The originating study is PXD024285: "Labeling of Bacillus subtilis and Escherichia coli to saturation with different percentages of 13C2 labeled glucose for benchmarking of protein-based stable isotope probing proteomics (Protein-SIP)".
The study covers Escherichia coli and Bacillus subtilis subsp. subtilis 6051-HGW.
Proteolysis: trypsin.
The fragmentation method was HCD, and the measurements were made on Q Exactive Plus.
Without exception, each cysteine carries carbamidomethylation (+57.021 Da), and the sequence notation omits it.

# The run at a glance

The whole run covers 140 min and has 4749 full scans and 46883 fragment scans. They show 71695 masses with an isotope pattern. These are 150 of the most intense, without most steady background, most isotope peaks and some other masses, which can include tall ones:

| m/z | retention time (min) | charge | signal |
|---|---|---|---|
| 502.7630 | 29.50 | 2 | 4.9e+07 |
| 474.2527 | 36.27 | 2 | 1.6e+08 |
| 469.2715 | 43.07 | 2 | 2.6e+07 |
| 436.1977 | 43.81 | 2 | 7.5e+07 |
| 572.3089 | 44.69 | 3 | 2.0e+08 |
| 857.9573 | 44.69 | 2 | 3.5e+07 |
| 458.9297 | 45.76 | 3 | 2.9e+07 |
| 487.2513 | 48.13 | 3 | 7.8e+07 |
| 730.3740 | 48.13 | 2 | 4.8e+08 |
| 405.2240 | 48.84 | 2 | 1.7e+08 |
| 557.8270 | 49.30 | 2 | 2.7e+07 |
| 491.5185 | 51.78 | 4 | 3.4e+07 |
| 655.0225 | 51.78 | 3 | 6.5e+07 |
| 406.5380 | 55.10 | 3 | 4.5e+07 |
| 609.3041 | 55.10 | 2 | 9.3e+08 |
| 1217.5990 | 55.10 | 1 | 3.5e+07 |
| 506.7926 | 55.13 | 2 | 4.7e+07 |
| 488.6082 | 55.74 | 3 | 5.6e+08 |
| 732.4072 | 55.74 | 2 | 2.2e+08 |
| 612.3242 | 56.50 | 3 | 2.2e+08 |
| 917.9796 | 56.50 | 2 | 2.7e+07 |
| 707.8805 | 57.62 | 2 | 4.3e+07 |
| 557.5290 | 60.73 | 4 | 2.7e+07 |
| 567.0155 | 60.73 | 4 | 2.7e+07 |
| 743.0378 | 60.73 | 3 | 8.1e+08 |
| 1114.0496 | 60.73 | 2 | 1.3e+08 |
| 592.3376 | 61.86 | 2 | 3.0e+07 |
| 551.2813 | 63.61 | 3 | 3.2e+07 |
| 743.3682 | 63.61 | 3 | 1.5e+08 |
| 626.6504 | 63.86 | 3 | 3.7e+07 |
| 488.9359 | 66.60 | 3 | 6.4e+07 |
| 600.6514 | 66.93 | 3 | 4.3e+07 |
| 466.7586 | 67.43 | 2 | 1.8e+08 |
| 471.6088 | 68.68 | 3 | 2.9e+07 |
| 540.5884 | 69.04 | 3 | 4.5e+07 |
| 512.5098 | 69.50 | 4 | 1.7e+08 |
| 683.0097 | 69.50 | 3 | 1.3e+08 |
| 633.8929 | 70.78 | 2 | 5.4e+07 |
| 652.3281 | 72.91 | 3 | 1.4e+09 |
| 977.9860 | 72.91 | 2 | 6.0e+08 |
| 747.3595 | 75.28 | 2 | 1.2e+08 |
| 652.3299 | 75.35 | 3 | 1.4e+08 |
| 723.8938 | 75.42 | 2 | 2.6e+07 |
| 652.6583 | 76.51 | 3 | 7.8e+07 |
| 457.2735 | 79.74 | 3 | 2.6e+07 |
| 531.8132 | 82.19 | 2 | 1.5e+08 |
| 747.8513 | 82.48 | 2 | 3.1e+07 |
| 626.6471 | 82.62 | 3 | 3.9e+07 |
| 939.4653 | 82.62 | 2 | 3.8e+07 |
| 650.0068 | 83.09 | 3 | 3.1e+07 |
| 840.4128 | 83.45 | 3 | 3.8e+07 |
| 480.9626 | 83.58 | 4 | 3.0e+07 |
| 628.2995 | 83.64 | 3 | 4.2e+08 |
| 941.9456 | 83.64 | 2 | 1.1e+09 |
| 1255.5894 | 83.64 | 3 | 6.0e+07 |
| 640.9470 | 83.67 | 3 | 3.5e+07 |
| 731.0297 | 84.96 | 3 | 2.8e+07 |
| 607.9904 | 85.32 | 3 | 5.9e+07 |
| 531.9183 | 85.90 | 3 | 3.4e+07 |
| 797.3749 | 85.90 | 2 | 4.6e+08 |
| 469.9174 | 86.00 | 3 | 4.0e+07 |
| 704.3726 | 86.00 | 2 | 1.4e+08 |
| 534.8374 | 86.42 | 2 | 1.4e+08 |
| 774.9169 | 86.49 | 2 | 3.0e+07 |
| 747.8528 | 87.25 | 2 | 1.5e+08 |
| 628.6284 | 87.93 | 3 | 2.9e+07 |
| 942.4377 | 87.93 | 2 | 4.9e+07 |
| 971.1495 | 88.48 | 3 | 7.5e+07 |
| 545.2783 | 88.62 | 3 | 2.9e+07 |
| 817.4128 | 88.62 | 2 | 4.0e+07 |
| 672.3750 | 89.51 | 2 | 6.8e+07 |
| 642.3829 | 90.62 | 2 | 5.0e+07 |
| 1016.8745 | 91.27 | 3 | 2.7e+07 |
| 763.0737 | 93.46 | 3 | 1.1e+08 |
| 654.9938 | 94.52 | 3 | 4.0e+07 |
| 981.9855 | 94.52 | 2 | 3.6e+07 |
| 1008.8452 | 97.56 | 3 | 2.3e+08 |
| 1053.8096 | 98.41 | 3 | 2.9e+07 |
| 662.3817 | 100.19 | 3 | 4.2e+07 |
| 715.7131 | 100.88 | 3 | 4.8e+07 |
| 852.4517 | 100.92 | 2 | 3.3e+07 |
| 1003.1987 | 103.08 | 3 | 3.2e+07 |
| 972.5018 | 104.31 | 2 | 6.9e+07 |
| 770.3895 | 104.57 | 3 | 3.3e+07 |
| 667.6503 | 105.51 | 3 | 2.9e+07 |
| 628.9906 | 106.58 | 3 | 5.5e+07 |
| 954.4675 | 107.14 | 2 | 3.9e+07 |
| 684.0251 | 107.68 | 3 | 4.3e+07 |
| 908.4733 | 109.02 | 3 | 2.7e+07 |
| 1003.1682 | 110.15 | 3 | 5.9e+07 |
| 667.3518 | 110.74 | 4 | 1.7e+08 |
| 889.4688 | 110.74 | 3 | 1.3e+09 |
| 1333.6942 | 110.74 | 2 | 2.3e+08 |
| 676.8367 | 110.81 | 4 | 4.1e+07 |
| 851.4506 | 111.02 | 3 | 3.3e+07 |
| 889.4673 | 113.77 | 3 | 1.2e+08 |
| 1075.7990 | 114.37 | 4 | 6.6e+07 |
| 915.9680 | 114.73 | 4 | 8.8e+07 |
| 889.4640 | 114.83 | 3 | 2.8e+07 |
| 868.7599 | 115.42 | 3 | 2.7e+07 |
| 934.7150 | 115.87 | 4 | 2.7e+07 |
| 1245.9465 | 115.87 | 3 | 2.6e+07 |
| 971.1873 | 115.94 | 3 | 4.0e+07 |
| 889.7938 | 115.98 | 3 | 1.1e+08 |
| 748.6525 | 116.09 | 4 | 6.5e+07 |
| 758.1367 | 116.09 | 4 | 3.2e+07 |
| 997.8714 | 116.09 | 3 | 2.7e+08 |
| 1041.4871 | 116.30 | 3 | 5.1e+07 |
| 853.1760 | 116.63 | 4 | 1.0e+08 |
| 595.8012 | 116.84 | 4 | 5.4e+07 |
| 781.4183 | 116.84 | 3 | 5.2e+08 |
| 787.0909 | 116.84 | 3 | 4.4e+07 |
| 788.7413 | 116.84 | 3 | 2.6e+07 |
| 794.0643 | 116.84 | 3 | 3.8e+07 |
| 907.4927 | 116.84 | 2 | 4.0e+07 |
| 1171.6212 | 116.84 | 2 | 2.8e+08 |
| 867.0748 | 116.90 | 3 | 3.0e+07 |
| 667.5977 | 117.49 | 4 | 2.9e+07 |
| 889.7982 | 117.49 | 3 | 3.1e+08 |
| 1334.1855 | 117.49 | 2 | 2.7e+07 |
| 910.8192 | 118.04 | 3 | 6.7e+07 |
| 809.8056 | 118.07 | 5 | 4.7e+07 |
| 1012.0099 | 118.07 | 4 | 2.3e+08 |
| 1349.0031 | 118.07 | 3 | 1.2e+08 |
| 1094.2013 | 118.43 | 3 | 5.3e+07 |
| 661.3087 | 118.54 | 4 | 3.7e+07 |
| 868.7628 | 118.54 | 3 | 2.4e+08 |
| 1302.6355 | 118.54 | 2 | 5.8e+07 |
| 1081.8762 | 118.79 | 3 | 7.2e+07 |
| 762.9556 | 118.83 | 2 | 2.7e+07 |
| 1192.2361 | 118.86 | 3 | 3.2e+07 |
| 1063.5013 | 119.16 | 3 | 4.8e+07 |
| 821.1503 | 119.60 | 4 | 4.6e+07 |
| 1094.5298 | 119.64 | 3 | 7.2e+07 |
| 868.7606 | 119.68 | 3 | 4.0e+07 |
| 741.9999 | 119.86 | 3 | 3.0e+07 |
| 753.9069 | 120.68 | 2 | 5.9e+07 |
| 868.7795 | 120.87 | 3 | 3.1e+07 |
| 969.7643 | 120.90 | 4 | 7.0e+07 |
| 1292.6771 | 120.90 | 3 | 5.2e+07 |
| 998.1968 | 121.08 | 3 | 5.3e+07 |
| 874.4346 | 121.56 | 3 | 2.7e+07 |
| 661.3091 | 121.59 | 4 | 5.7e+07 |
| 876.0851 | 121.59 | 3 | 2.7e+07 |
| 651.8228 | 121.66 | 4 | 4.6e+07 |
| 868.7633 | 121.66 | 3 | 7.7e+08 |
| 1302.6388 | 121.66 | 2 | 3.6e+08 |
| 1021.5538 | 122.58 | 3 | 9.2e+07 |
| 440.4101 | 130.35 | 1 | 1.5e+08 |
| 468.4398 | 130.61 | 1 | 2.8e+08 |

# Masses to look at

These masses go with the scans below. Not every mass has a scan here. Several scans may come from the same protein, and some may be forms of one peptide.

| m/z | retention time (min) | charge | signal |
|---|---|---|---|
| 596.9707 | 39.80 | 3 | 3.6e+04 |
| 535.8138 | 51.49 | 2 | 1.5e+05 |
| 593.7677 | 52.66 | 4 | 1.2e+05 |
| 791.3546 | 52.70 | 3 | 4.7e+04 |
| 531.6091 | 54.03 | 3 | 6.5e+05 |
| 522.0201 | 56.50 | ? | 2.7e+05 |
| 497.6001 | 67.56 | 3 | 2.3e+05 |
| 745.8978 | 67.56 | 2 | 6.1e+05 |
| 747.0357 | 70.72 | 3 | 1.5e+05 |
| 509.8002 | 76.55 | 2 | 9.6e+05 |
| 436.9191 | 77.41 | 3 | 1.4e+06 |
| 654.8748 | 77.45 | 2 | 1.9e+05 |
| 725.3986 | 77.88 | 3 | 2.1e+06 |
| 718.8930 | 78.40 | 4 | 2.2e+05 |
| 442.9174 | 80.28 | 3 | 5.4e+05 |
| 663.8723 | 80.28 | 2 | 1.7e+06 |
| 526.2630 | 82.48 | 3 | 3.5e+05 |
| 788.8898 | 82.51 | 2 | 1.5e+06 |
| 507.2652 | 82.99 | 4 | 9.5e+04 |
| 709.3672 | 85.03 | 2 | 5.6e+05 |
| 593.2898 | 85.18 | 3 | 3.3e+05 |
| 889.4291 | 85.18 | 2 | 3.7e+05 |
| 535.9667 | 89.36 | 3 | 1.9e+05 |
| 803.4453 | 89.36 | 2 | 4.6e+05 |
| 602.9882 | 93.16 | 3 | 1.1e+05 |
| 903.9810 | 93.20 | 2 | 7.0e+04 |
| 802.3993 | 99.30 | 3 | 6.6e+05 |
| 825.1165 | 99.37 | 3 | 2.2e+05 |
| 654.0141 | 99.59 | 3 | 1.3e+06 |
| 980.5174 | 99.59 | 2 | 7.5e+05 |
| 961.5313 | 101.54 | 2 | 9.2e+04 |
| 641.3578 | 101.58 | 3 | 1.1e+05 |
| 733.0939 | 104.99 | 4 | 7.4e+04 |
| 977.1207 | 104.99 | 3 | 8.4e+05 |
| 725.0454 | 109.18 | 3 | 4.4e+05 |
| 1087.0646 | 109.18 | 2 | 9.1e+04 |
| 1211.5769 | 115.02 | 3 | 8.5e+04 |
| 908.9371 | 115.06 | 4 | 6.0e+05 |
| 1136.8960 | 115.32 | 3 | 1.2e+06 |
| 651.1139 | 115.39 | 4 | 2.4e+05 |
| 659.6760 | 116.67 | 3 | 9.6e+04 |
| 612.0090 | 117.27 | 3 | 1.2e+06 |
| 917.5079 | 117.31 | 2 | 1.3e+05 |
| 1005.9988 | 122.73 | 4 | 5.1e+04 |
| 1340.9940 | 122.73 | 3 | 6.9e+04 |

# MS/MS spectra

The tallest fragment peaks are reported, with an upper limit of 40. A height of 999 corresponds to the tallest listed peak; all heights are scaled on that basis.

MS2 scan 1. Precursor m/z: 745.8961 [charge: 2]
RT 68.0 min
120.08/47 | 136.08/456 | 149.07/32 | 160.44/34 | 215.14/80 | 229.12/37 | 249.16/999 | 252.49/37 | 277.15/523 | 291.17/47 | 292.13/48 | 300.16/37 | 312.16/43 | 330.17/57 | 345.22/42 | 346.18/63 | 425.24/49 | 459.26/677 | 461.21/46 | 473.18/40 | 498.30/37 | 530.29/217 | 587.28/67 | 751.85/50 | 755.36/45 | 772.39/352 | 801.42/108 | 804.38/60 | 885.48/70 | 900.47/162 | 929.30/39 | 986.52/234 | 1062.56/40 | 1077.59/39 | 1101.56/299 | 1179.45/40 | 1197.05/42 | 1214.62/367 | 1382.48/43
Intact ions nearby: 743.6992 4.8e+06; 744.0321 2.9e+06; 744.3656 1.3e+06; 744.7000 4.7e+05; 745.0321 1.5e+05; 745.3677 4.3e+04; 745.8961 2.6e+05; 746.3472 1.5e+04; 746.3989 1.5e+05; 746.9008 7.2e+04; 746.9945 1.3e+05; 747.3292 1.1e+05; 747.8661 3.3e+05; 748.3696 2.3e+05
Possible sequences:
1. YIIDTINQAPAGSK (99%)
Peaks accounted for: 136.08 imm Y, 215.14 int(TI), 229.12 int(ID), 249.16 a2, 277.15 b2, 291.17 y3, 312.16 int(IDT-18), 330.17 int(IDT), 459.26 y5, 530.29 y6, 755.36 y8-17, 772.39 y8, 885.48 y9, 986.52 y10, 1101.56 y11, 1214.62 y12

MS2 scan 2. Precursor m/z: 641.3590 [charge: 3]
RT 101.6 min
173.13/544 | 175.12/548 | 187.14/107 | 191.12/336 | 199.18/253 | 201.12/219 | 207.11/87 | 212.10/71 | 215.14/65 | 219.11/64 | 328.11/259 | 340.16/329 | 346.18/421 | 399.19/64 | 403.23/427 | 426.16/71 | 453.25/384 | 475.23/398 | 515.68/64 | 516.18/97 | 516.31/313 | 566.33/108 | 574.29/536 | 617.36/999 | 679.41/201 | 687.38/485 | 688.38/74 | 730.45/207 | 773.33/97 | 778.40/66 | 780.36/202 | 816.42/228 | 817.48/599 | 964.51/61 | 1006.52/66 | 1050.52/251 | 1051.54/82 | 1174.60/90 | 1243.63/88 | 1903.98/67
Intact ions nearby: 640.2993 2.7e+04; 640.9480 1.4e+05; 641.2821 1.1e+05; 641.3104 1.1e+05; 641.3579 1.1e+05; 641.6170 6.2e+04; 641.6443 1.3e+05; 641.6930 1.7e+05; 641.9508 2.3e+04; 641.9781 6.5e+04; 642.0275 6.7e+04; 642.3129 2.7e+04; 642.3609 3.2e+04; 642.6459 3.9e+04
Possible sequences:
1. LLPNQLPDDVSITLIDR (99%)
Peaks accounted for: 175.12 y1, 187.14 int(IT-28), 199.18 a2, 212.10 int(PN), 215.14 int(IT), 328.11 int(PDD), 340.16 int(PNQ), 403.23 y3, 453.25 int(LPNQ), 516.31 y4, 566.33 b5, 617.36 y5, 679.41 b6, 730.45 y6, 817.48 y7, 1006.52 b9, 1174.60 b11-18, 1243.63 y11
Another precursor seems to contribute: SLEEGQEVSFEIVEGNR (3+), giving 201.12 b2, 346.18 y3, 475.23 y4, 574.29 y5, 687.38 y6, 773.33 b7, 816.42 y7, 1050.52 y9

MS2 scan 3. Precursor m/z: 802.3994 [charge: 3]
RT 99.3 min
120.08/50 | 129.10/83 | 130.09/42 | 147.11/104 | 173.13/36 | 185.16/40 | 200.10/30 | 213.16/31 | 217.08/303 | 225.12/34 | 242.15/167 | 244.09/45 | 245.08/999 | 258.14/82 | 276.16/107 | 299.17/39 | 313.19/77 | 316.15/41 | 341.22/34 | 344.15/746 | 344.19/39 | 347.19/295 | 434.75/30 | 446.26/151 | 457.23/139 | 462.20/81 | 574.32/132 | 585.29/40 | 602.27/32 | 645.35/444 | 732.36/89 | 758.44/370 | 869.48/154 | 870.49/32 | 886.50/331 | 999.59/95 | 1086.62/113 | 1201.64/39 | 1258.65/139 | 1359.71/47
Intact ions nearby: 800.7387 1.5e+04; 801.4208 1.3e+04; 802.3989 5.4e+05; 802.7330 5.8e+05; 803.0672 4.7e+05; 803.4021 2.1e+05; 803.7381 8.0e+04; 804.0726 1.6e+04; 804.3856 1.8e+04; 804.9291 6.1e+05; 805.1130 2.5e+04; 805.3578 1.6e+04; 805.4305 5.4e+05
Possible sequences:
1. DEVIQFADQTGDSLQLAQVAEK (99%)
Peaks accounted for: 120.08 imm F, 129.10 y1-18, 130.09 y1-17, 147.11 y1, 185.16 int(VI-28), 200.10 int(AQ), 213.16 int(VI), 217.08 a2, 242.15 int(IQ), 244.09 int(DQ), 245.08 b2, 258.14 y2-18, 276.16 y2, 299.17 int(AQV), 313.19 int(QLA), 316.15 a3, 341.22 int(VIQ), 344.15 b3, 347.19 y3, 434.75 y8-18^2, 446.26 y4, 457.23 b4, 462.20 int(QFAD), 574.32 y5, 585.29 b5, 645.35 y6, 732.36 b6, 758.44 y7, 869.48 y8-17, 886.50 y8, 999.59 y9, 1086.62 y10, 1201.64 y11, 1258.65 y12, 1359.71 y13

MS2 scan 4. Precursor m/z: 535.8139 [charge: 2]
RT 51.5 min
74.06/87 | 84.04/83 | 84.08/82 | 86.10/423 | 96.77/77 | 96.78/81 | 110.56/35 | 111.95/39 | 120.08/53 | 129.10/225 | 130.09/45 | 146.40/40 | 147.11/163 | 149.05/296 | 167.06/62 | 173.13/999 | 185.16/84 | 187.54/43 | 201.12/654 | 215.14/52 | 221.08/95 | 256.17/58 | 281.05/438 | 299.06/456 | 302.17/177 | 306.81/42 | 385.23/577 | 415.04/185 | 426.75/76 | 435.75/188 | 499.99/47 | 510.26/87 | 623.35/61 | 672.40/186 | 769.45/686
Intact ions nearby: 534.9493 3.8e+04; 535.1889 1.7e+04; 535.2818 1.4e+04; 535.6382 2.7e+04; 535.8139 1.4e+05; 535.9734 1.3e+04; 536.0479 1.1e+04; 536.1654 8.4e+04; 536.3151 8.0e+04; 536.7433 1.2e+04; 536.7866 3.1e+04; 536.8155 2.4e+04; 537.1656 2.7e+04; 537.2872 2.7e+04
Possible sequences:
1. SLTPGQQVIK (90%)
Peaks accounted for: 74.06 imm T, 84.04 imm Q-17, 84.08 imm K-17, 86.10 imm L/I, 129.10 y1-18, 130.09 y1-17, 147.11 y1, 173.13 a2, 201.12 b2, 215.14 int(LT), 302.17 b3, 385.23 y7^2, 426.75 y8-18^2, 435.75 y8^2, 510.26 int(PGQQV), 623.35 int(PGQQVI), 672.40 y6, 769.45 y7

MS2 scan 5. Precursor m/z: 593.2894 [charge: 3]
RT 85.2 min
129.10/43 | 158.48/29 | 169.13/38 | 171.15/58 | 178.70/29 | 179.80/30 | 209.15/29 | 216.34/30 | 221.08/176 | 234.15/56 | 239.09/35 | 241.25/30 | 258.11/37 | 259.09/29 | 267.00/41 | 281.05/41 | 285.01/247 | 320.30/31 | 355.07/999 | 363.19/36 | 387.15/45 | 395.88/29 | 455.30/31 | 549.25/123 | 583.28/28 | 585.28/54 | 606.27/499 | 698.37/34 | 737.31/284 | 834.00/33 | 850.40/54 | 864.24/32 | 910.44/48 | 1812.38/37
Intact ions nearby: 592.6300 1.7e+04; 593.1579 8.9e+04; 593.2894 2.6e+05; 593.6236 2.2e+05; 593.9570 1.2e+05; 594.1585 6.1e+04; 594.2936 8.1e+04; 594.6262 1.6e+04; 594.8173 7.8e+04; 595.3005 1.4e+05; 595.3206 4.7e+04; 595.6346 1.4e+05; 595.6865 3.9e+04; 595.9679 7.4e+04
Possible sequences:
1. VVQEELTELMGGEESK (99%)
Peaks accounted for: 129.10 y1-18, 171.15 a2, 234.15 y2, 363.19 y3, 387.15 int(QEE), 549.25 y5, 606.27 y6, 698.37 b6, 737.31 y7, 850.40 y8

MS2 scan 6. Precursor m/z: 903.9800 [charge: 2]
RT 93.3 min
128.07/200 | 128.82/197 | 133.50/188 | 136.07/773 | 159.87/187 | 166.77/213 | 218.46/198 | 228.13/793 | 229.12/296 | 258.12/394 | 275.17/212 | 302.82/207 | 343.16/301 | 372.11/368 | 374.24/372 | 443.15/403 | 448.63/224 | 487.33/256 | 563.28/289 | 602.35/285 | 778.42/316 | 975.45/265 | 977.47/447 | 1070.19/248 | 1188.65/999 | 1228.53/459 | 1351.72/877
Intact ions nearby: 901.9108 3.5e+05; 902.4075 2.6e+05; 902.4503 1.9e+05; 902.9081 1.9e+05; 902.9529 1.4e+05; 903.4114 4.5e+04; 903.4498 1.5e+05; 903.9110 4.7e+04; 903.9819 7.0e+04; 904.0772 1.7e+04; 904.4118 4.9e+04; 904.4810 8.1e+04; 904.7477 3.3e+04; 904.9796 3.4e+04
Possible sequences:
1. LDVQYGDITSIDIVQK (90%)
Peaks accounted for: 136.07 imm Y, 228.13 int(VQ), 229.12 b2, 275.17 y2, 343.16 int(DVQ), 374.24 y3, 487.33 y4, 602.35 y5, 1188.65 y11, 1351.72 y12

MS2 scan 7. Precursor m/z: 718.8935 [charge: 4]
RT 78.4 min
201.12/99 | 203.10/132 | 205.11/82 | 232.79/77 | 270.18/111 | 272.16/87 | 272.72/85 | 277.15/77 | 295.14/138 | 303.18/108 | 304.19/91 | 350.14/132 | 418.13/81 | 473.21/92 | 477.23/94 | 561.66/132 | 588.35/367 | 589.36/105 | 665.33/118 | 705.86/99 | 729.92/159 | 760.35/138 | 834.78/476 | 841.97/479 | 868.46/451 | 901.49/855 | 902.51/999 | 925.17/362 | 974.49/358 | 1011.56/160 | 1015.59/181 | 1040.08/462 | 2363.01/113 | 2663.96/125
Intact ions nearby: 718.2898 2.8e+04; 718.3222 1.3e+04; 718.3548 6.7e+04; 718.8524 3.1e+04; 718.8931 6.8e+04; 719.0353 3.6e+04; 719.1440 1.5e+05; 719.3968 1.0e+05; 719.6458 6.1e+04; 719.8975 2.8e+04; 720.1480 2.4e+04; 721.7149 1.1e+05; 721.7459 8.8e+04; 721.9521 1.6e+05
Possible sequences:
1. VAVTGQTHGPELPQSIELIGKETAIQR (90%)
Peaks accounted for: 201.12 int(VT), 270.18 b3, 272.16 int(AVT), 303.18 y2, 561.66 y15^3, 588.35 y5, 834.78 y23^3, 841.97 y15^2, 868.46 y24^3, 901.49 y25^3, 902.51 y8, 925.17 y26^3, 1011.56 y18^2, 1015.59 y9, 1040.08 y19^2

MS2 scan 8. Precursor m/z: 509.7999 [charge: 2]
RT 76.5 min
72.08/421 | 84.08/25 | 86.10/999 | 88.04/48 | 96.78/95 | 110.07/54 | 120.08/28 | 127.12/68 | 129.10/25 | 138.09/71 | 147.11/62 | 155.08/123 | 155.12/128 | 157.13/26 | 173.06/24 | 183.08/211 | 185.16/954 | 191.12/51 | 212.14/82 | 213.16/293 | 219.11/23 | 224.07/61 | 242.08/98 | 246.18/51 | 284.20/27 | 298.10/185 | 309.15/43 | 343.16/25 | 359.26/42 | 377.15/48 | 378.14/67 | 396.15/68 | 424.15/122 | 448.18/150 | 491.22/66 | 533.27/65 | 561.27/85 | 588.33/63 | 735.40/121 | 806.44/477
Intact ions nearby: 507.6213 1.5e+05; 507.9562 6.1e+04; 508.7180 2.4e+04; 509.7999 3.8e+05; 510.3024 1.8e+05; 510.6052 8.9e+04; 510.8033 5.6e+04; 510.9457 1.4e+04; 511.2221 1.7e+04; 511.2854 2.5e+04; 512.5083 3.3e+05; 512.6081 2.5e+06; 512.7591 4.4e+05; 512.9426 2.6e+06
Possible sequences:
1. VIAFNDIVK (99%)
Peaks accounted for: 72.08 imm V, 84.08 imm K-17, 86.10 imm L/I, 88.04 imm D, 120.08 imm F, 129.10 y1-18, 147.11 y1, 185.16 a2, 191.12 int(AF-28), 213.16 b2, 219.11 int(AF), 246.18 y2, 284.20 b3, 343.16 int(NDI), 359.26 y3, 377.15 int(FND), 448.18 int(AFND), 588.33 y5, 735.40 y6, 806.44 y7

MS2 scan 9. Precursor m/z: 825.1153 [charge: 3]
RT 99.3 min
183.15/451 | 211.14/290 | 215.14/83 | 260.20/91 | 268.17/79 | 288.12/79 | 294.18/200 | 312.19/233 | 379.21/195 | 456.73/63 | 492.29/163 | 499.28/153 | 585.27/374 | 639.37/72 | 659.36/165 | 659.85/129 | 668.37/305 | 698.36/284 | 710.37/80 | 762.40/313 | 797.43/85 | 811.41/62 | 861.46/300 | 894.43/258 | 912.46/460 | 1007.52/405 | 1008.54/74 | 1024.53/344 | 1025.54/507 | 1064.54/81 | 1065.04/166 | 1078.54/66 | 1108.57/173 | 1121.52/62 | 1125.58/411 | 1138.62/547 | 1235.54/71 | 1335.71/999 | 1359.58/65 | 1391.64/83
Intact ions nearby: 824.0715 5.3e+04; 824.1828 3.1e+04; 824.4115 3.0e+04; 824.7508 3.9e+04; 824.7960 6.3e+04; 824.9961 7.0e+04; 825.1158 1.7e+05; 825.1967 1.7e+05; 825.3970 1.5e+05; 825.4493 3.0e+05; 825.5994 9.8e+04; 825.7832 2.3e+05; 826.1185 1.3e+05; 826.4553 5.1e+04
Possible sequences:
1. LQHIFGDTIIPLTYVNSTAEIK (99%)
Peaks accounted for: 183.15 int(IP-28), 211.14 int(IP), 215.14 int(TI), 260.20 y2, 294.18 int(PLT-18), 312.19 int(PLT), 379.21 b3, 456.73 b8^2, 492.29 b4, 639.37 b5, 659.36 y12-18^2, 659.85 y12-17^2, 668.37 y12^2, 762.40 y7, 811.41 b7, 861.46 y8, 894.43 b8-18, 912.46 b8, 1007.52 b18^2, 1024.53 y9, 1025.54 b9, 1108.57 y10-17, 1125.58 y10, 1138.62 b10, 1335.71 y12

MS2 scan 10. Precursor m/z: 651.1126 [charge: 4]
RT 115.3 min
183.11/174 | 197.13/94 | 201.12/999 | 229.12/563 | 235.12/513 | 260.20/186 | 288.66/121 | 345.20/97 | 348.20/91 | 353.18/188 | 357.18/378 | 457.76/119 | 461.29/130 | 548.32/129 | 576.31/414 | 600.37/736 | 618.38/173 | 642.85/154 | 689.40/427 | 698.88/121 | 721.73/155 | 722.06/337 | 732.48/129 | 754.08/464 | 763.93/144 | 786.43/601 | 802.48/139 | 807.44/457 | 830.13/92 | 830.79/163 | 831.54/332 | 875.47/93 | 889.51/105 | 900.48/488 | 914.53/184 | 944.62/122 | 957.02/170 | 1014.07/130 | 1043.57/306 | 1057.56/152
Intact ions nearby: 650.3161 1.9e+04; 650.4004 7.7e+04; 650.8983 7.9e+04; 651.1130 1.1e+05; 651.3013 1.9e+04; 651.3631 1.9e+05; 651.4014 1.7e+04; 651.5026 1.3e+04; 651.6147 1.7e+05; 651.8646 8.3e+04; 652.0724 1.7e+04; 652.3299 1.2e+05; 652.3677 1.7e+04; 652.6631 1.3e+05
Possible sequences:
1. IDLPHLLWSLEQIEKGEPSGVIK (99%)
Peaks accounted for: 201.12 a2, 229.12 b2, 235.12 int(PH), 260.20 y2, 288.66 b5^2, 345.20 b6^2, 348.20 int(LPH), 461.29 int(LPHL), 548.32 a5, 576.31 b5, 600.37 y6, 689.40 b6, 698.88 y13-17^2, 721.73 y19^3, 722.06 y19^3 isotope, 754.08 y20^3, 763.93 y14^2, 786.43 y8, 802.48 b7, 807.44 y15^2, 830.13 y22^3, 900.48 y16^2, 914.53 y9, 957.02 y17^2, 1043.57 y10

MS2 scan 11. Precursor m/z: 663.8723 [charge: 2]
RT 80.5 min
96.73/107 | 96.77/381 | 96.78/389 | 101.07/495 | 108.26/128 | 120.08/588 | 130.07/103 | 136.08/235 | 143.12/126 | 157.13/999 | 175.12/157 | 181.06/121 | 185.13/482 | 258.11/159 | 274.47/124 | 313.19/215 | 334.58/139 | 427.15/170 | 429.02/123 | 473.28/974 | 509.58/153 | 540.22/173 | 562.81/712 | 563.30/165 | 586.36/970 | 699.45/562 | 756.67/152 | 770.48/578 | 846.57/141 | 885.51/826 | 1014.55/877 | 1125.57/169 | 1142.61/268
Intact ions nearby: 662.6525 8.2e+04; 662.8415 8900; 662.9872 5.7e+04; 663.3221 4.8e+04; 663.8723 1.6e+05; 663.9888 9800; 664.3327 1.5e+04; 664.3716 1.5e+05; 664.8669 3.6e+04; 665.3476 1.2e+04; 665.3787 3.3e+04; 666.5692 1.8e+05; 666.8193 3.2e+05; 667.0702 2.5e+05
Possible sequences:
1. AIQEDALLALNR (99%)
Peaks accounted for: 101.07 imm Q, 157.13 a2, 175.12 y1, 185.13 b2, 258.11 int(QE), 313.19 b3, 473.28 y4, 540.22 b5-17, 562.81 y10-18^2, 563.30 y10-17^2, 586.36 y5, 699.45 y6, 770.48 y7, 885.51 y8, 1014.55 y9, 1142.61 y10

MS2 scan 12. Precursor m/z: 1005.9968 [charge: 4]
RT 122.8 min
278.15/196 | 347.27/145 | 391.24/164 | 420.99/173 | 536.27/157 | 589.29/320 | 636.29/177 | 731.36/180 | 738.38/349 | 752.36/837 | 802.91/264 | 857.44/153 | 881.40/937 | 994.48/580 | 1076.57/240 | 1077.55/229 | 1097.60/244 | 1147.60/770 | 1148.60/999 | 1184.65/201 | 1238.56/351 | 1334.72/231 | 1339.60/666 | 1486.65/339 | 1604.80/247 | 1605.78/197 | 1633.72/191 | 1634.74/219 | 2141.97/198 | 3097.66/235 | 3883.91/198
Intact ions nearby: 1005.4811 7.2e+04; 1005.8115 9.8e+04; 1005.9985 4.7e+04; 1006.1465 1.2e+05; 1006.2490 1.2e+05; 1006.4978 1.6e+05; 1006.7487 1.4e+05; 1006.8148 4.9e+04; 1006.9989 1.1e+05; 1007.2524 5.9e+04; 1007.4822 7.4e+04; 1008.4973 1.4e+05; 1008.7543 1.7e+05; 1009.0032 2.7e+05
Possible sequences:
1. LISLYHEQLSYGAEIVELTDLFFTDEIEYNQEAK (90%)
Peaks accounted for: 589.29 y5, 738.38 b13^2, 752.36 y6, 802.91 b14^2, 881.40 y7, 994.48 y8, 1097.60 b9, 1184.65 b10, 1238.56 y10, 1339.60 y11, 1486.65 y12, 1604.80 b14, 1633.72 y13

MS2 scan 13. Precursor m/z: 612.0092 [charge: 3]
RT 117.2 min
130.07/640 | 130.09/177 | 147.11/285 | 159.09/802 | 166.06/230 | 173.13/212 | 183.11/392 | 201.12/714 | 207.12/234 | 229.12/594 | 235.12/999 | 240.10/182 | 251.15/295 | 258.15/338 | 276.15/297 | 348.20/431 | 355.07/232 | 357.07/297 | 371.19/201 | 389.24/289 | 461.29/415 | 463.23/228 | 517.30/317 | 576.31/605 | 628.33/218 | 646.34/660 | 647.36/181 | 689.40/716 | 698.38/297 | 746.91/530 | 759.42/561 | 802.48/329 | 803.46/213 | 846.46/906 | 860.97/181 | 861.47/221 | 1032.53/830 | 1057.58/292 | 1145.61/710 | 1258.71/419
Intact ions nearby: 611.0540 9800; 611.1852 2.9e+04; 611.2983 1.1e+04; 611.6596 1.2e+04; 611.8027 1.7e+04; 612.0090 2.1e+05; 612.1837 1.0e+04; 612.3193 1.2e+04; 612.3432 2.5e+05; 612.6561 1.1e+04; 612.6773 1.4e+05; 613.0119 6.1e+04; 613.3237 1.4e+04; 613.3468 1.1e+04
Against scan 10, this peptide measures about 767.42 Da lighter. The peaks in common include that scan's b2, b5, b6 and b7. Moved by the same mass: that scan's y9 to 147.11 (y1 here), y10 to 276.15 (y2 here).
Possible sequences:
1. IDLPHLLWSLEQIEK (99%)
Peaks accounted for: 130.09 y1-17, 147.11 y1, 159.09 imm W, 201.12 a2, 207.12 int(PH-28), 229.12 b2, 235.12 int(PH), 251.15 int(HL), 258.15 y2-18, 276.15 y2, 348.20 int(LPH), 371.19 int(LEQ), 389.24 y3, 461.29 int(LPHL), 463.23 int(DLPH), 517.30 y4, 576.31 b5, 628.33 y5-18, 646.34 y5, 689.40 b6, 698.38 y11^2, 746.91 y12^2, 759.42 y6, 802.48 b7, 803.46 y13^2, 846.46 y7, 860.97 y14^2, 861.47 y14^2 isotope, 1032.53 y8, 1057.58 b9-18, 1145.61 y9, 1258.71 y10

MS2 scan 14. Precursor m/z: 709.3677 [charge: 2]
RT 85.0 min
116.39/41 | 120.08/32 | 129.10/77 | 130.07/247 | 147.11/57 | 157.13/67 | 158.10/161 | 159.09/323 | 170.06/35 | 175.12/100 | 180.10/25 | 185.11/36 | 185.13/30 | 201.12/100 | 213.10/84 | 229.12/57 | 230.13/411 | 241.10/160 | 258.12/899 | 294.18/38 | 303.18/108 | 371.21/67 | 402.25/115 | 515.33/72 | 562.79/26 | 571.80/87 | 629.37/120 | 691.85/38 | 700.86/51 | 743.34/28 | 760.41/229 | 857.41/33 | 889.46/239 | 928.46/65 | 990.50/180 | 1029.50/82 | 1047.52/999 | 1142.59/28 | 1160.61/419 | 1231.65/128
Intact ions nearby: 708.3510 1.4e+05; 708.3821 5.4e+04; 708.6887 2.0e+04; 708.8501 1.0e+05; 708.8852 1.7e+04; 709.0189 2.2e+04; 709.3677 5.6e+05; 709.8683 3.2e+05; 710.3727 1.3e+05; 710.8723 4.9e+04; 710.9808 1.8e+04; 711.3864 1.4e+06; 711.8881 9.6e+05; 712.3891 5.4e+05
Possible sequences:
1. WAIGTEMNLVQR (99%)
Peaks accounted for: 157.13 int(AI-28), 159.09 imm W, 175.12 y1, 185.13 int(AI), 230.13 a2, 258.12 b2, 303.18 y2, 371.21 b3, 402.25 y3, 515.33 y4, 571.80 y10-18^2, 629.37 y5, 760.41 y6, 889.46 y7, 990.50 y8, 1029.50 y9-18, 1047.52 y9, 1142.59 y10-18, 1160.61 y10, 1231.65 y11

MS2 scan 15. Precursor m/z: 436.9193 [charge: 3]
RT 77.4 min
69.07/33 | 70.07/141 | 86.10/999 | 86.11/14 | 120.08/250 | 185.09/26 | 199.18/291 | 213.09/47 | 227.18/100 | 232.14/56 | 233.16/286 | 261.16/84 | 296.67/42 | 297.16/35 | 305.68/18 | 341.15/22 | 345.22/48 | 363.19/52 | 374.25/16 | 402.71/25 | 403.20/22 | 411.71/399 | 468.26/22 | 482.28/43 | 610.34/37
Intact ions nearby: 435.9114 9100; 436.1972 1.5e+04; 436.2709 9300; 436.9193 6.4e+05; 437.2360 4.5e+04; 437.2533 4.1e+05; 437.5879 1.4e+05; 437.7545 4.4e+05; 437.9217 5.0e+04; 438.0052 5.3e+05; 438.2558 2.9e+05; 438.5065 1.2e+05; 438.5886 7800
Possible sequences:
1. ILFLPDQHLGR (99%)
Peaks accounted for: 70.07 imm P, 86.10 imm L/I, 120.08 imm F, 185.09 int(PD-28), 199.18 a2, 213.09 int(PD), 227.18 b2, 232.14 y2, 233.16 int(LF-28), 261.16 int(LF), 297.16 y5-17^2, 305.68 y5^2, 341.15 int(PDQ), 345.22 y3, 363.19 y6^2, 374.25 b3, 402.71 y7-18^2, 403.20 y7-17^2, 411.71 y7^2, 468.26 y8^2, 482.28 y4, 610.34 y5

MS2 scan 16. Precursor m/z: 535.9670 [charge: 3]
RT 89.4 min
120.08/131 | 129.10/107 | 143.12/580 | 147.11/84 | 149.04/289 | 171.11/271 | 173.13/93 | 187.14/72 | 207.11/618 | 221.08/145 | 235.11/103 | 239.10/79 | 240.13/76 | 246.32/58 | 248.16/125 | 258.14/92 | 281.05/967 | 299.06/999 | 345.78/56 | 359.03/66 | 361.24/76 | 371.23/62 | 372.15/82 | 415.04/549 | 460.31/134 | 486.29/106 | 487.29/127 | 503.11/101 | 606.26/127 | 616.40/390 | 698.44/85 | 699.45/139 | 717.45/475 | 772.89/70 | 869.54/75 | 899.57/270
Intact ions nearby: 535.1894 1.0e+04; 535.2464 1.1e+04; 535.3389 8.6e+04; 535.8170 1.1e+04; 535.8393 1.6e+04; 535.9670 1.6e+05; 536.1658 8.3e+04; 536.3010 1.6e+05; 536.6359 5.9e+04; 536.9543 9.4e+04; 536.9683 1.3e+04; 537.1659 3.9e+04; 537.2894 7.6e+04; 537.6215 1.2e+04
Possible sequences:
1. SFNEQLGLTGVVLTK (99%)
Peaks accounted for: 120.08 imm F, 129.10 y1-18, 147.11 y1, 207.11 a2, 235.11 b2, 248.16 y2, 361.24 y3, 372.15 int(NEQ), 460.31 y4, 606.26 b5, 616.40 y6, 717.45 y7, 869.54 y9-18
Another precursor seems to contribute: AVSLVLPELK (2+), giving 171.11 b2, 258.14 b3, 371.23 b4, 486.29 y4, 698.44 y6

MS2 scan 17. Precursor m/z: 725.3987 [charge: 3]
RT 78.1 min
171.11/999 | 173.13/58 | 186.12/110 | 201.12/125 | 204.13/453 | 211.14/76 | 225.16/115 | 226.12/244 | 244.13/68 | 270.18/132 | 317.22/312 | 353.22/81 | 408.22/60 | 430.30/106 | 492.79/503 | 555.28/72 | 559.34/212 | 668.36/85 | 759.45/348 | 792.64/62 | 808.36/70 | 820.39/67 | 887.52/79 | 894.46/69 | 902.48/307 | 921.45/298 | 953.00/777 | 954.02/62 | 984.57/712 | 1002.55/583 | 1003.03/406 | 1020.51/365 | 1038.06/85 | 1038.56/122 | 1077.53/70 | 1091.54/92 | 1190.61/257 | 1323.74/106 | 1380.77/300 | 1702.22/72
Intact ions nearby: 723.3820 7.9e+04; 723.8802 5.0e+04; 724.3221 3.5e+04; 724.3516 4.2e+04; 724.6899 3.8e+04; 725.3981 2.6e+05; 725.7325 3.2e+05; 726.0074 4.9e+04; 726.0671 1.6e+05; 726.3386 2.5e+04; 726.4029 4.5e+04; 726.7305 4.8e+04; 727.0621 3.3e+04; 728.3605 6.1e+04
Relative to scan 7, this peptide measures about 698.37 Da lighter. The peaks in common include that scan's b3. Shifted by that mass, divided by the ion's charge: that scan's y8 to 204.13 (y2 here), y9 to 317.22 (y3 here), y15^2 to 492.79 (y9^2 here).
Possible sequences:
1. VAVTGQTHGPELPQSIELIGK (99%)
Peaks accounted for: 171.11 b2, 173.13 int(VT-28), 186.12 y2-18, 201.12 int(VT), 204.13 y2, 211.14 int(LP), 226.12 int(PQ), 270.18 b3, 317.22 y3, 353.22 b4-18, 430.30 y4, 492.79 y9^2, 555.28 int(PQSIE), 559.34 y5, 668.36 int(PQSIEL), 759.45 y7, 887.52 y8, 902.48 y17^2, 953.00 y18^2, 984.57 y9, 1002.55 y19^2, 1038.06 y20^2, 1038.56 y20^2 isotope, 1077.53 b11, 1190.61 b12, 1323.74 y12, 1380.77 y13

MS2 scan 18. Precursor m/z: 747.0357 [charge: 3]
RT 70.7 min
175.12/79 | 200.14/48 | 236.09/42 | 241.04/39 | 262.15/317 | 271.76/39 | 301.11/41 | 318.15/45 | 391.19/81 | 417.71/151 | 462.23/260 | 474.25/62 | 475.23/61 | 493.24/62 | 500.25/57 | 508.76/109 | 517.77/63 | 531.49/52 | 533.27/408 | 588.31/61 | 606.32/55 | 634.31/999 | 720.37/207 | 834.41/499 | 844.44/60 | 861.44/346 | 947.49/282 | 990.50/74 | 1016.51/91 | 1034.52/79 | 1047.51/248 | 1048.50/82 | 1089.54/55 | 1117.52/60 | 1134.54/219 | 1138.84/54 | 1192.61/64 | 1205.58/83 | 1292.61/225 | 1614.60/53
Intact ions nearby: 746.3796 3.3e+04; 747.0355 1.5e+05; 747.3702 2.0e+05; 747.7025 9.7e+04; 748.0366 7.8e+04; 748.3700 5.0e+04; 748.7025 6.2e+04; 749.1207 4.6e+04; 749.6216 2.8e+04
Possible sequences: no confident match

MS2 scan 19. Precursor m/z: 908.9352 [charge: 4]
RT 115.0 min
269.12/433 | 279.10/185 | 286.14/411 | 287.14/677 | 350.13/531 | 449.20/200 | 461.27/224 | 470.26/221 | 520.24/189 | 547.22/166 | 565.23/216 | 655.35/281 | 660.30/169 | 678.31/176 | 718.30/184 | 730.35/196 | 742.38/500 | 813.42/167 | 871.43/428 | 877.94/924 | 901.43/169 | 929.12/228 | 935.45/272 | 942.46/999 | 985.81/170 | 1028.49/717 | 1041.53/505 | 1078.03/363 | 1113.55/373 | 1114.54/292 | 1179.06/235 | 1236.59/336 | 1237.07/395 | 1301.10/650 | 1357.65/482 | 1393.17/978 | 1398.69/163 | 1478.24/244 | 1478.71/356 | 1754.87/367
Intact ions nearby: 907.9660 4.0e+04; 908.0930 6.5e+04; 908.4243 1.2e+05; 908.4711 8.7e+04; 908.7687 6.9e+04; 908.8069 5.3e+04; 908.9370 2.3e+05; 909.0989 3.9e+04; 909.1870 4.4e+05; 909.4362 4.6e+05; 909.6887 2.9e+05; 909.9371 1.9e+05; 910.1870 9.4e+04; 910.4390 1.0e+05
Possible sequences:
1. NTAYDLGIALEDMAVWDPMKDELVAESGHTNVK (99%)
Peaks accounted for: 269.12 b3-18, 279.10 int(YD), 286.14 int(DLG), 287.14 b3, 350.13 int(AYD), 449.20 int(YDLG), 461.27 y4, 547.22 b5-18, 565.23 b5, 655.35 y6, 660.30 b6-18, 678.31 b6, 718.30 b7-17, 742.38 y7, 871.43 y8, 877.94 y16^2, 901.43 b9-18, 929.12 y25^3, 935.45 y17^2, 942.46 y9, 985.81 y27^3, 1028.49 y18^2, 1041.53 y10, 1078.03 y19^2, 1113.55 y20^2, 1179.06 y21^2, 1236.59 y22^2, 1301.10 y23^2, 1357.65 y24^2, 1393.17 y25^2, 1398.69 y13, 1754.87 y16

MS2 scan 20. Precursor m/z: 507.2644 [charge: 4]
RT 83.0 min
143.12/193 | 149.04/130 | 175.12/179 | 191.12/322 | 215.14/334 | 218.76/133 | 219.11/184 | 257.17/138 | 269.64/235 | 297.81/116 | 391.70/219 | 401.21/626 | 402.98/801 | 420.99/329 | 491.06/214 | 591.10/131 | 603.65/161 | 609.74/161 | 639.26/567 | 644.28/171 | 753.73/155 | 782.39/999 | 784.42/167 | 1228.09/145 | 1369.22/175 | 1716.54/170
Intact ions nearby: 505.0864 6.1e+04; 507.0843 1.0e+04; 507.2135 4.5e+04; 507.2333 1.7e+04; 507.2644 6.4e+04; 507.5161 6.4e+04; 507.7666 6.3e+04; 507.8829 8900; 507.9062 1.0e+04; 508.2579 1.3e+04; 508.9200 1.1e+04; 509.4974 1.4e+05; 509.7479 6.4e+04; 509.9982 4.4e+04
Possible sequences:
1. FAGLGEKLDALEPFHPER (90%)
Peaks accounted for: 175.12 y1, 191.12 a2, 219.11 b2, 269.64 y4^2, 391.70 y6^2, 401.21 y3, 782.39 y6

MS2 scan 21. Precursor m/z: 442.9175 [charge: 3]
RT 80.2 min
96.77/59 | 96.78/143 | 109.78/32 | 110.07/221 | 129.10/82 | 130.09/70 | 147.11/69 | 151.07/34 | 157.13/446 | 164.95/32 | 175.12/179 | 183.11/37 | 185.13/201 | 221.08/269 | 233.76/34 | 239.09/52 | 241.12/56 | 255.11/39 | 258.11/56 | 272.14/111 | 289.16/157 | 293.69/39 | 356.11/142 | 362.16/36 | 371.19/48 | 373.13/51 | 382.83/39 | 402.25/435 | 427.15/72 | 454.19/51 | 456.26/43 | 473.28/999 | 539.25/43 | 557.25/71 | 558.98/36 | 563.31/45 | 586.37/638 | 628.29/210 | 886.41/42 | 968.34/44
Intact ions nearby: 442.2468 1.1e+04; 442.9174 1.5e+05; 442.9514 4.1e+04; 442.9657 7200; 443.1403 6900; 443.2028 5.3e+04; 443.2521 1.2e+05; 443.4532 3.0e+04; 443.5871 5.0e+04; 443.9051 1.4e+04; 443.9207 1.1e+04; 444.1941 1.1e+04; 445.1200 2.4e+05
Same neutral mass as scan 11, at another charge and at about the same time. The peaks in common include scan 11's b2, y1, y4 and y5.
Possible sequences:
1. AIQEDALLALNR (99%)
Peaks accounted for: 157.13 a2, 175.12 y1, 185.13 b2, 258.11 int(QE), 272.14 y2-17, 289.16 y2, 293.69 y5^2, 371.19 int(IQE), 373.13 int(QED), 402.25 y3, 456.26 y4-17, 473.28 y4, 539.25 b5-18, 557.25 b5, 586.37 y5, 628.29 b6

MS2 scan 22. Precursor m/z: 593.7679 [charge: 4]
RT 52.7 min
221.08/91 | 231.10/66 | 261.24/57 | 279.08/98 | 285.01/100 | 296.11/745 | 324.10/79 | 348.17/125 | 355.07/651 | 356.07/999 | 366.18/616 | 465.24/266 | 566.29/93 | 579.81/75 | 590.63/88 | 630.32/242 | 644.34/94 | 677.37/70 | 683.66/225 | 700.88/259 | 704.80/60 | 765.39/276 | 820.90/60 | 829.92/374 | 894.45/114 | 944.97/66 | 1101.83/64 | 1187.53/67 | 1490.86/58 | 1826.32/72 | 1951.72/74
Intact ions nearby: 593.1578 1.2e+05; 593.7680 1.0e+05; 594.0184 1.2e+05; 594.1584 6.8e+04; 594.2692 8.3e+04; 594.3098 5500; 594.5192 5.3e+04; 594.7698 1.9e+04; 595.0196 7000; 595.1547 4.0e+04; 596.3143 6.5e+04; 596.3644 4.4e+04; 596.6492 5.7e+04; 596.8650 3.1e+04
Possible sequences:
1. CYCTEEELEKEREEQIAR (90%)
Peaks accounted for: 231.10 int(TE), 296.11 a2, 324.10 b2, 579.81 y9^2, 630.32 y15^3, 644.34 y10^2, 683.66 y16^3, 700.88 y11^2, 765.39 y12^2, 820.90 y13-18^2, 829.92 y13^2, 894.45 y14^2, 944.97 y15^2

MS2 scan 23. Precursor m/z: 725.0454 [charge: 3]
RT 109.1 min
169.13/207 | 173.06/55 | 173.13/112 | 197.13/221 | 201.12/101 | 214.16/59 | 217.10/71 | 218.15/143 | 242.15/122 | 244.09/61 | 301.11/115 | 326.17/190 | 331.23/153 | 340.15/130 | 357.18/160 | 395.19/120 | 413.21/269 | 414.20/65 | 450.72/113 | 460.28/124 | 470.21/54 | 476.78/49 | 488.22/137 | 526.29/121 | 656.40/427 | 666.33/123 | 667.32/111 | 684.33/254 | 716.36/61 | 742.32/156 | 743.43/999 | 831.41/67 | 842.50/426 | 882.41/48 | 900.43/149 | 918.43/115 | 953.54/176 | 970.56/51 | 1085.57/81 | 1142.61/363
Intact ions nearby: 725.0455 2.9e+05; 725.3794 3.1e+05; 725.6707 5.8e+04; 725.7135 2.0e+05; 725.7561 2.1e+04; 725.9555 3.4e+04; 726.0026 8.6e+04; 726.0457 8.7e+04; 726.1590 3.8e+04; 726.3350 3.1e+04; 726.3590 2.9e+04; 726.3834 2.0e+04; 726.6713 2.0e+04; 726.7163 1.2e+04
Possible sequences:
1. QLDMPVFSLGDQVSPVEIAK (99%)
Peaks accounted for: 169.13 int(PV-28), 173.06 int(GD), 197.13 int(PV), 201.12 y2-17, 214.16 a2, 218.15 y2, 242.15 b2, 244.09 int(DQ), 301.11 int(GDQ), 326.17 int(PVE), 331.23 y3, 340.15 b3-17, 357.18 b3, 414.20 int(LGDQ), 460.28 y4, 470.21 b4-18, 476.78 y9-18^2, 488.22 b4, 656.40 y6, 666.33 b6-18, 667.32 b6-17, 684.33 b6, 743.43 y7, 831.41 b7, 842.50 y8, 900.43 b8-18, 918.43 b8, 953.54 y9-17, 970.56 y9, 1085.57 y10, 1142.61 y11

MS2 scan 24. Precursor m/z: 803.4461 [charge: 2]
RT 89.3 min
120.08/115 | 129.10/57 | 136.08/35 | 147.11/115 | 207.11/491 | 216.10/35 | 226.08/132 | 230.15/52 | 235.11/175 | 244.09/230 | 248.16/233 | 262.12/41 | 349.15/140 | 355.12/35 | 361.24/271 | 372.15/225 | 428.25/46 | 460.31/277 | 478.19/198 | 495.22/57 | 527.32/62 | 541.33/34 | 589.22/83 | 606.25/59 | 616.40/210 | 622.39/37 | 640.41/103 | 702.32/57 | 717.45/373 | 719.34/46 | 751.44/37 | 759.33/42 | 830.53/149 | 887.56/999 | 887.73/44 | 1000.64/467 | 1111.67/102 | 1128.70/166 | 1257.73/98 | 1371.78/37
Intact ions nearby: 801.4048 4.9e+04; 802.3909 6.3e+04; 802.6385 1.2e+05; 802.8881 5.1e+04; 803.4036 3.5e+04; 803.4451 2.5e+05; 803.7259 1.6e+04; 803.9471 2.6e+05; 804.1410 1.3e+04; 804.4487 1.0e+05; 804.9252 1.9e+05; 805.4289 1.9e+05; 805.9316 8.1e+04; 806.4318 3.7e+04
Same neutral mass as scan 16, at another charge and at about the same time. Shared peaks include scan 16's b2, b5, y1, y2, y3, y4, y6 and y7.
Possible sequences:
1. SFNEQLGLTGVVLTK (99%)
Peaks accounted for: 120.08 imm F, 129.10 y1-18, 147.11 y1, 207.11 a2, 216.10 int(NE-28), 226.08 int(NE-18), 230.15 y2-18, 235.11 b2, 244.09 int(NE), 248.16 y2, 262.12 int(FN), 349.15 b3, 361.24 y3, 372.15 int(NEQ), 460.31 y4, 478.19 b4, 589.22 b5-17, 606.25 b5, 616.40 y6, 702.32 b6-17, 717.45 y7, 719.34 b6, 759.33 b7-17, 830.53 y8, 887.56 y9, 1000.64 y10, 1111.67 y11-17, 1128.70 y11, 1257.73 y12, 1371.78 y13

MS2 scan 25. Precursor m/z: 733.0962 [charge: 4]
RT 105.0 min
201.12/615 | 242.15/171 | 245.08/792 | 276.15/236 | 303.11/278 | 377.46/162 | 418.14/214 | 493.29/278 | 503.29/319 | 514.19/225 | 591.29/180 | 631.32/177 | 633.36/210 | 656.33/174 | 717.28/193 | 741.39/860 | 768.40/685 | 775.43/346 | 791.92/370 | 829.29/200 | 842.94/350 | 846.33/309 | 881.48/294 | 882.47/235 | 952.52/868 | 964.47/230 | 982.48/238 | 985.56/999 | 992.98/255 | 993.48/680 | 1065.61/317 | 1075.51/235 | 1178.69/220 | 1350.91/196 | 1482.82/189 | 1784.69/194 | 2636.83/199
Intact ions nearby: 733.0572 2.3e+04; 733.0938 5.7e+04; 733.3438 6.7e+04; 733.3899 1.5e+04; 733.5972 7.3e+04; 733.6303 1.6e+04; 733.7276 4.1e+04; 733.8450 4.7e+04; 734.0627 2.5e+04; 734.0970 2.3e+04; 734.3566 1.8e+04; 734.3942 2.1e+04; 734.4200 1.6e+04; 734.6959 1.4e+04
Possible sequences:
1. NGMDLADEVGDETTGDMLLAIHQNIEK (99%)
Peaks accounted for: 245.08 int(DE), 276.15 y2, 303.11 b3, 418.14 b4, 503.29 y4, 514.19 b5-17, 717.28 b7, 741.39 y13^2, 768.40 y6, 791.92 y14^2, 829.29 b8-17, 846.33 b8, 881.48 y7, 952.52 y8, 964.47 y17^2, 992.98 y18^2, 1065.61 y9, 1178.69 y10
Another precursor seems to contribute: AGIEITDICLQPLAAGSAALSK (3+), giving 242.15 b3, 633.36 y7, 775.43 y9, 985.56 y11

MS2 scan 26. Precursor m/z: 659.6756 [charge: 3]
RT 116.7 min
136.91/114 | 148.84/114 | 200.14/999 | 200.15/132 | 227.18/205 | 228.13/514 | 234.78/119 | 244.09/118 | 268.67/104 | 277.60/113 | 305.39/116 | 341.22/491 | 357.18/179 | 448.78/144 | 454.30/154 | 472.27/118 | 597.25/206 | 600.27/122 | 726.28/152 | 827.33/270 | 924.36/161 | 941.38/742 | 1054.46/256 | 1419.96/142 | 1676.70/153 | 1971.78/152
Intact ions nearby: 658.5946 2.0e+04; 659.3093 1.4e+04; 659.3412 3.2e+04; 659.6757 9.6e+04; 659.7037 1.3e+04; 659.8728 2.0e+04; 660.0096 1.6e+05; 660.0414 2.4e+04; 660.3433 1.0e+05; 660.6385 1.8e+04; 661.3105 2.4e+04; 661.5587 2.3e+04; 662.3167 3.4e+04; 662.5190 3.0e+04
Possible sequences:
1. NILLIDQILNTEDCFR (99%)
Peaks accounted for: 200.14 a2, 227.18 int(IL), 228.13 b2, 244.09 int(DQ), 341.22 b3, 357.18 int(IDQ), 454.30 b4, 597.25 y4, 726.28 y5, 827.33 y6, 924.36 y7-17, 941.38 y7, 1054.46 y8

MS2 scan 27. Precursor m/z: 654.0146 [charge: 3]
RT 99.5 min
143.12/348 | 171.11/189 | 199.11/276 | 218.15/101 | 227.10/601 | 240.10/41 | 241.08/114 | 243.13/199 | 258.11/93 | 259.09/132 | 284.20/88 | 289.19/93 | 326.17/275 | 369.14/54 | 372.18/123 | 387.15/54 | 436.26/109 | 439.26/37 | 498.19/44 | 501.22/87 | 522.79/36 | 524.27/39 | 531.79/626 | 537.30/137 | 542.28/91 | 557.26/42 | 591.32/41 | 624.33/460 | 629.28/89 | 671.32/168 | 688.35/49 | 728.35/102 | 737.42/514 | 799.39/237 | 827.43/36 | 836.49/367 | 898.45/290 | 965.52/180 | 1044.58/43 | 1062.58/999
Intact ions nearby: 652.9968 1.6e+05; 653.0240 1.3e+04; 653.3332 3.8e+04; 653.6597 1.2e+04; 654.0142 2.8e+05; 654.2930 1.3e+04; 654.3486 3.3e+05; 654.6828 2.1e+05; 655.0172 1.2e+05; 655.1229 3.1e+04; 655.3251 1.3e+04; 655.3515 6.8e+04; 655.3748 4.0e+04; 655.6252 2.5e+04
Possible sequences:
1. AVLEEEQVPEVLSTFAAK (99%)
Peaks accounted for: 143.12 a2, 171.11 b2, 199.11 int(PE-28), 218.15 y2, 227.10 int(PE), 240.10 int(EQ-18), 241.08 int(EE-18), 243.13 int(LE), 258.11 int(EQ), 259.09 int(EE), 284.20 b3, 289.19 y3, 326.17 int(VPE), 369.14 int(EEQ-18), 372.18 int(LEE), 387.15 int(EEQ), 436.26 y4, 439.26 int(PEVL), 501.22 int(LEEE), 522.79 y10-18^2, 524.27 b5-18, 531.79 y10^2, 537.30 y5, 542.28 b5, 624.33 y6, 671.32 b6, 737.42 y7, 799.39 b7, 836.49 y8, 898.45 b8, 965.52 y9, 1044.58 y10-18, 1062.58 y10

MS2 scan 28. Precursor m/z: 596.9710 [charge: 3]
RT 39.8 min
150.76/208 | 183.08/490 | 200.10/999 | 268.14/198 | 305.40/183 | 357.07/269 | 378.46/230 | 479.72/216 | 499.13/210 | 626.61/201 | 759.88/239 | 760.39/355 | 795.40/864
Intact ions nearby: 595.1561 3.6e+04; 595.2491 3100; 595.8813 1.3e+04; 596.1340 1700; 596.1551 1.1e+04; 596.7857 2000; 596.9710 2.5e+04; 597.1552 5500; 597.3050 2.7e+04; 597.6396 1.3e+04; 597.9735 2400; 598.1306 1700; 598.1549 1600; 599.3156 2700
Possible sequences:
1. AQASVDEDKAKELEQK (60%)
Peaks accounted for: 183.08 b2-17, 200.10 b2, 759.88 y13^2, 760.39 y13^2 isotope, 795.40 y14^2

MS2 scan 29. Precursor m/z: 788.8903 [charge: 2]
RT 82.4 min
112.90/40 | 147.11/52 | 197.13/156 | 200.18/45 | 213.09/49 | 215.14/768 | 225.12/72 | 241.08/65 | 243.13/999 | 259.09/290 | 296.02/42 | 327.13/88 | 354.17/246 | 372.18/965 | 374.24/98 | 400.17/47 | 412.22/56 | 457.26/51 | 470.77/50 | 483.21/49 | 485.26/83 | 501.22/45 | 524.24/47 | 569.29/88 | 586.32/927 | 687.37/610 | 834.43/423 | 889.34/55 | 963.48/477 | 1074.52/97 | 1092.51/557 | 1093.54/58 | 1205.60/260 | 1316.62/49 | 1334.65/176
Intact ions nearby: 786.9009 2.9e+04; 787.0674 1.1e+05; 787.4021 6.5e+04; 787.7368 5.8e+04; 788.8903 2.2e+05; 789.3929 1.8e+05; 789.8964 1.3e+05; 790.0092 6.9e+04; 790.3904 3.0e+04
Possible sequences:
1. LEELEEFTPDNIK (99%)
Peaks accounted for: 147.11 y1, 213.09 int(PD), 215.14 a2, 225.12 b2-18, 241.08 int(EE-18), 243.13 b2, 259.09 int(EE), 327.13 int(PDN), 354.17 b3-18, 372.18 b3, 374.24 y3, 457.26 a4, 485.26 b4, 501.22 int(EELE), 569.29 y5-17, 586.32 y5, 687.37 y6, 834.43 y7, 963.48 y8, 1074.52 y9-18, 1092.51 y9, 1205.60 y10, 1316.62 y11-18, 1334.65 y11

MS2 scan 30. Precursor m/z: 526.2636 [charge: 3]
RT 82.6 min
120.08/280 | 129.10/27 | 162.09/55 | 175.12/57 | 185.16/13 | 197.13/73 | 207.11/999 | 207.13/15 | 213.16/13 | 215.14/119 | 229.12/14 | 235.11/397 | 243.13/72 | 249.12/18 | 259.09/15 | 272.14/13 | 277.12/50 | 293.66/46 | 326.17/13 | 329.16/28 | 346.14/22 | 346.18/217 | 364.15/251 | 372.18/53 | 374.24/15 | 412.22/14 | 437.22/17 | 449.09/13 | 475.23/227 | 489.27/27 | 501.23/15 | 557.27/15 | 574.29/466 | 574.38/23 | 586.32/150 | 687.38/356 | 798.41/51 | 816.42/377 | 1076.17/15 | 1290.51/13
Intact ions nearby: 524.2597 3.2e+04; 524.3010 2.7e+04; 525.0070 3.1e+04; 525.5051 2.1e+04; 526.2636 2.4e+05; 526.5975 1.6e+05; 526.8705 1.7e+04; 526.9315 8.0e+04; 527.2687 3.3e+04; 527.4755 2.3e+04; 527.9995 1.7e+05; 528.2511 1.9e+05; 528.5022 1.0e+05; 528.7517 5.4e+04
The same neutral mass as scan 29, at another charge and at about the same time. Shared peaks include that scan's b2, b3, y3, y5 and y6.
Possible sequences:
1. LEELEEFTPDNIK (98%)
Peaks accounted for: 120.08 imm F, 129.10 y1-18, 215.14 a2, 243.13 b2, 293.66 y5^2, 372.18 b3, 374.24 y3, 489.27 y4, 586.32 y5, 687.38 y6, 816.42 y7-18

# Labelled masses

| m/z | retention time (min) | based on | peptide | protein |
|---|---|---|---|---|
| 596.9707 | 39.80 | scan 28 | AQASVDEDKAKELEQK (uncertain) | ffh, if the peptide is right |
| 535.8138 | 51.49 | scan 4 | SLTPGQQVIK | ffh |
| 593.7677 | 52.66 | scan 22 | CYCTEEELEKEREEQIAR | gltX |
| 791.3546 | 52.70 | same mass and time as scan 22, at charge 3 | CYCTEEELEKEREEQIAR | gltX |
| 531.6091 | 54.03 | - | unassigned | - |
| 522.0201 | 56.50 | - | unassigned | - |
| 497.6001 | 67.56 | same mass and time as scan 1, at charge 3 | YIIDTINQAPAGSK | nadA |
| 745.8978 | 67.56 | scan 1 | YIIDTINQAPAGSK | nadA |
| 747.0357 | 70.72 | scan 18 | unassigned | - |
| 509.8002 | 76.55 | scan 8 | VIAFNDIVK | gltX |
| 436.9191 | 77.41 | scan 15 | ILFLPDQHLGR | nadA |
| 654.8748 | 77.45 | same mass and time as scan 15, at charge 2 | ILFLPDQHLGR | nadA |
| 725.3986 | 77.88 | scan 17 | VAVTGQTHGPELPQSIELIGK | gltX |
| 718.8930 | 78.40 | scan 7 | VAVTGQTHGPELPQSIELIGKETAIQR | gltX |
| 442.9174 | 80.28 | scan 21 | AIQEDALLALNR | nadA |
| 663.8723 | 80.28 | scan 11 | AIQEDALLALNR | nadA |
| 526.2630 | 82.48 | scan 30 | LEELEEFTPDNIK | gltX |
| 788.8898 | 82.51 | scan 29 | LEELEEFTPDNIK | gltX |
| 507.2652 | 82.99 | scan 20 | FAGLGEKLDALEPFHPER | ffh |
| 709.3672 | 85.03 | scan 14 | WAIGTEMNLVQR | nadA |
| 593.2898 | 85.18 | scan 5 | VVQEELTELMGGEESK | ffh |
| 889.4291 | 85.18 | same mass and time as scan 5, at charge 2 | VVQEELTELMGGEESK | ffh |
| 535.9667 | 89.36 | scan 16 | SFNEQLGLTGVVLTK | ffh |
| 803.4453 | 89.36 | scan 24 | SFNEQLGLTGVVLTK | ffh |
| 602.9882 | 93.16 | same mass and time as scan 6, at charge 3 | LDVQYGDITSIDIVQK | yutJ |
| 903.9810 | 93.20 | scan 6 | LDVQYGDITSIDIVQK | yutJ |
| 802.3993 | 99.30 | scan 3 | DEVIQFADQTGDSLQLAQVAEK | nadA |
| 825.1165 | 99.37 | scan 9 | LQHIFGDTIIPLTYVNSTAEIK | nadA |
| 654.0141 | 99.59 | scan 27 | AVLEEEQVPEVLSTFAAK | gltX |
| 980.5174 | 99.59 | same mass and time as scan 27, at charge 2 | AVLEEEQVPEVLSTFAAK | gltX |
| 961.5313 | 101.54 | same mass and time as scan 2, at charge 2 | LLPNQLPDDVSITLIDR | yutJ |
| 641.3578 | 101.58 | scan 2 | LLPNQLPDDVSITLIDR | yutJ |
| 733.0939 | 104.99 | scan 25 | NGMDLADEVGDETTGDMLLAIHQNIEK | dps |
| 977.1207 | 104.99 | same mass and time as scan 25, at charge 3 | NGMDLADEVGDETTGDMLLAIHQNIEK | dps |
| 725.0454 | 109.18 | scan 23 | QLDMPVFSLGDQVSPVEIAK | ffh |
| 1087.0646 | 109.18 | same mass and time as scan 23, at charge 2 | QLDMPVFSLGDQVSPVEIAK | ffh |
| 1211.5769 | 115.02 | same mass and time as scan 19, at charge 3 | NTAYDLGIALEDMAVWDPMKDELVAESGHTNVK | nadA |
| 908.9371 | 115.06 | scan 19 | NTAYDLGIALEDMAVWDPMKDELVAESGHTNVK | nadA |
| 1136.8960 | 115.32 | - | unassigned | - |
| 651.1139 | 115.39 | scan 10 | IDLPHLLWSLEQIEKGEPSGVIK | nadA |
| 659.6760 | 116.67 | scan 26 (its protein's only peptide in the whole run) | NILLIDQILNTEDCFR | yobJ (rests on one peptide) |
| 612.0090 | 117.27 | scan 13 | IDLPHLLWSLEQIEK | nadA |
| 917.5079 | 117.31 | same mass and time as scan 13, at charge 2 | IDLPHLLWSLEQIEK | nadA |
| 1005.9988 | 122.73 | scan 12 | LISLYHEQLSYGAEIVELTDLFFTDEIEYNQEAK | gltX |
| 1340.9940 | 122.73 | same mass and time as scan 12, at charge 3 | LISLYHEQLSYGAEIVELTDLFFTDEIEYNQEAK | gltX |

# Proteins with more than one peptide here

- Scans 1, 3, 9, 10, 11, 13, 14, 15, 19 and 21: 9 peptides of Quinolinate synthase (nadA, Q9KWZ1). These scans cover residues 51-72, 128-149, 179-222, 275-300, 326-348 and 352-363 of its 368 residues.
- Scans 2 and 6: 2 peptides of NADH dehydrogenase-like protein YutJ (yutJ, O32117). These scans cover residues 20-36 and 69-84 of its 355 residues.
- Scans 4, 5, 16, 20, 23 and 24: 5 peptides of Signal recognition particle protein (ffh, P37105). These scans cover residues 68-93, 155-174, 236-250 and 273-290 of its 446 residues. Scan 28 may belong here too.
- Scans 7, 8, 12, 17, 22, 27, 29 and 30: 7 peptides of Glutamate--tRNA ligase (gltX, P22250). These scans cover residues 108-125, 164-172, 366-430 and 453-479 of its 483 residues.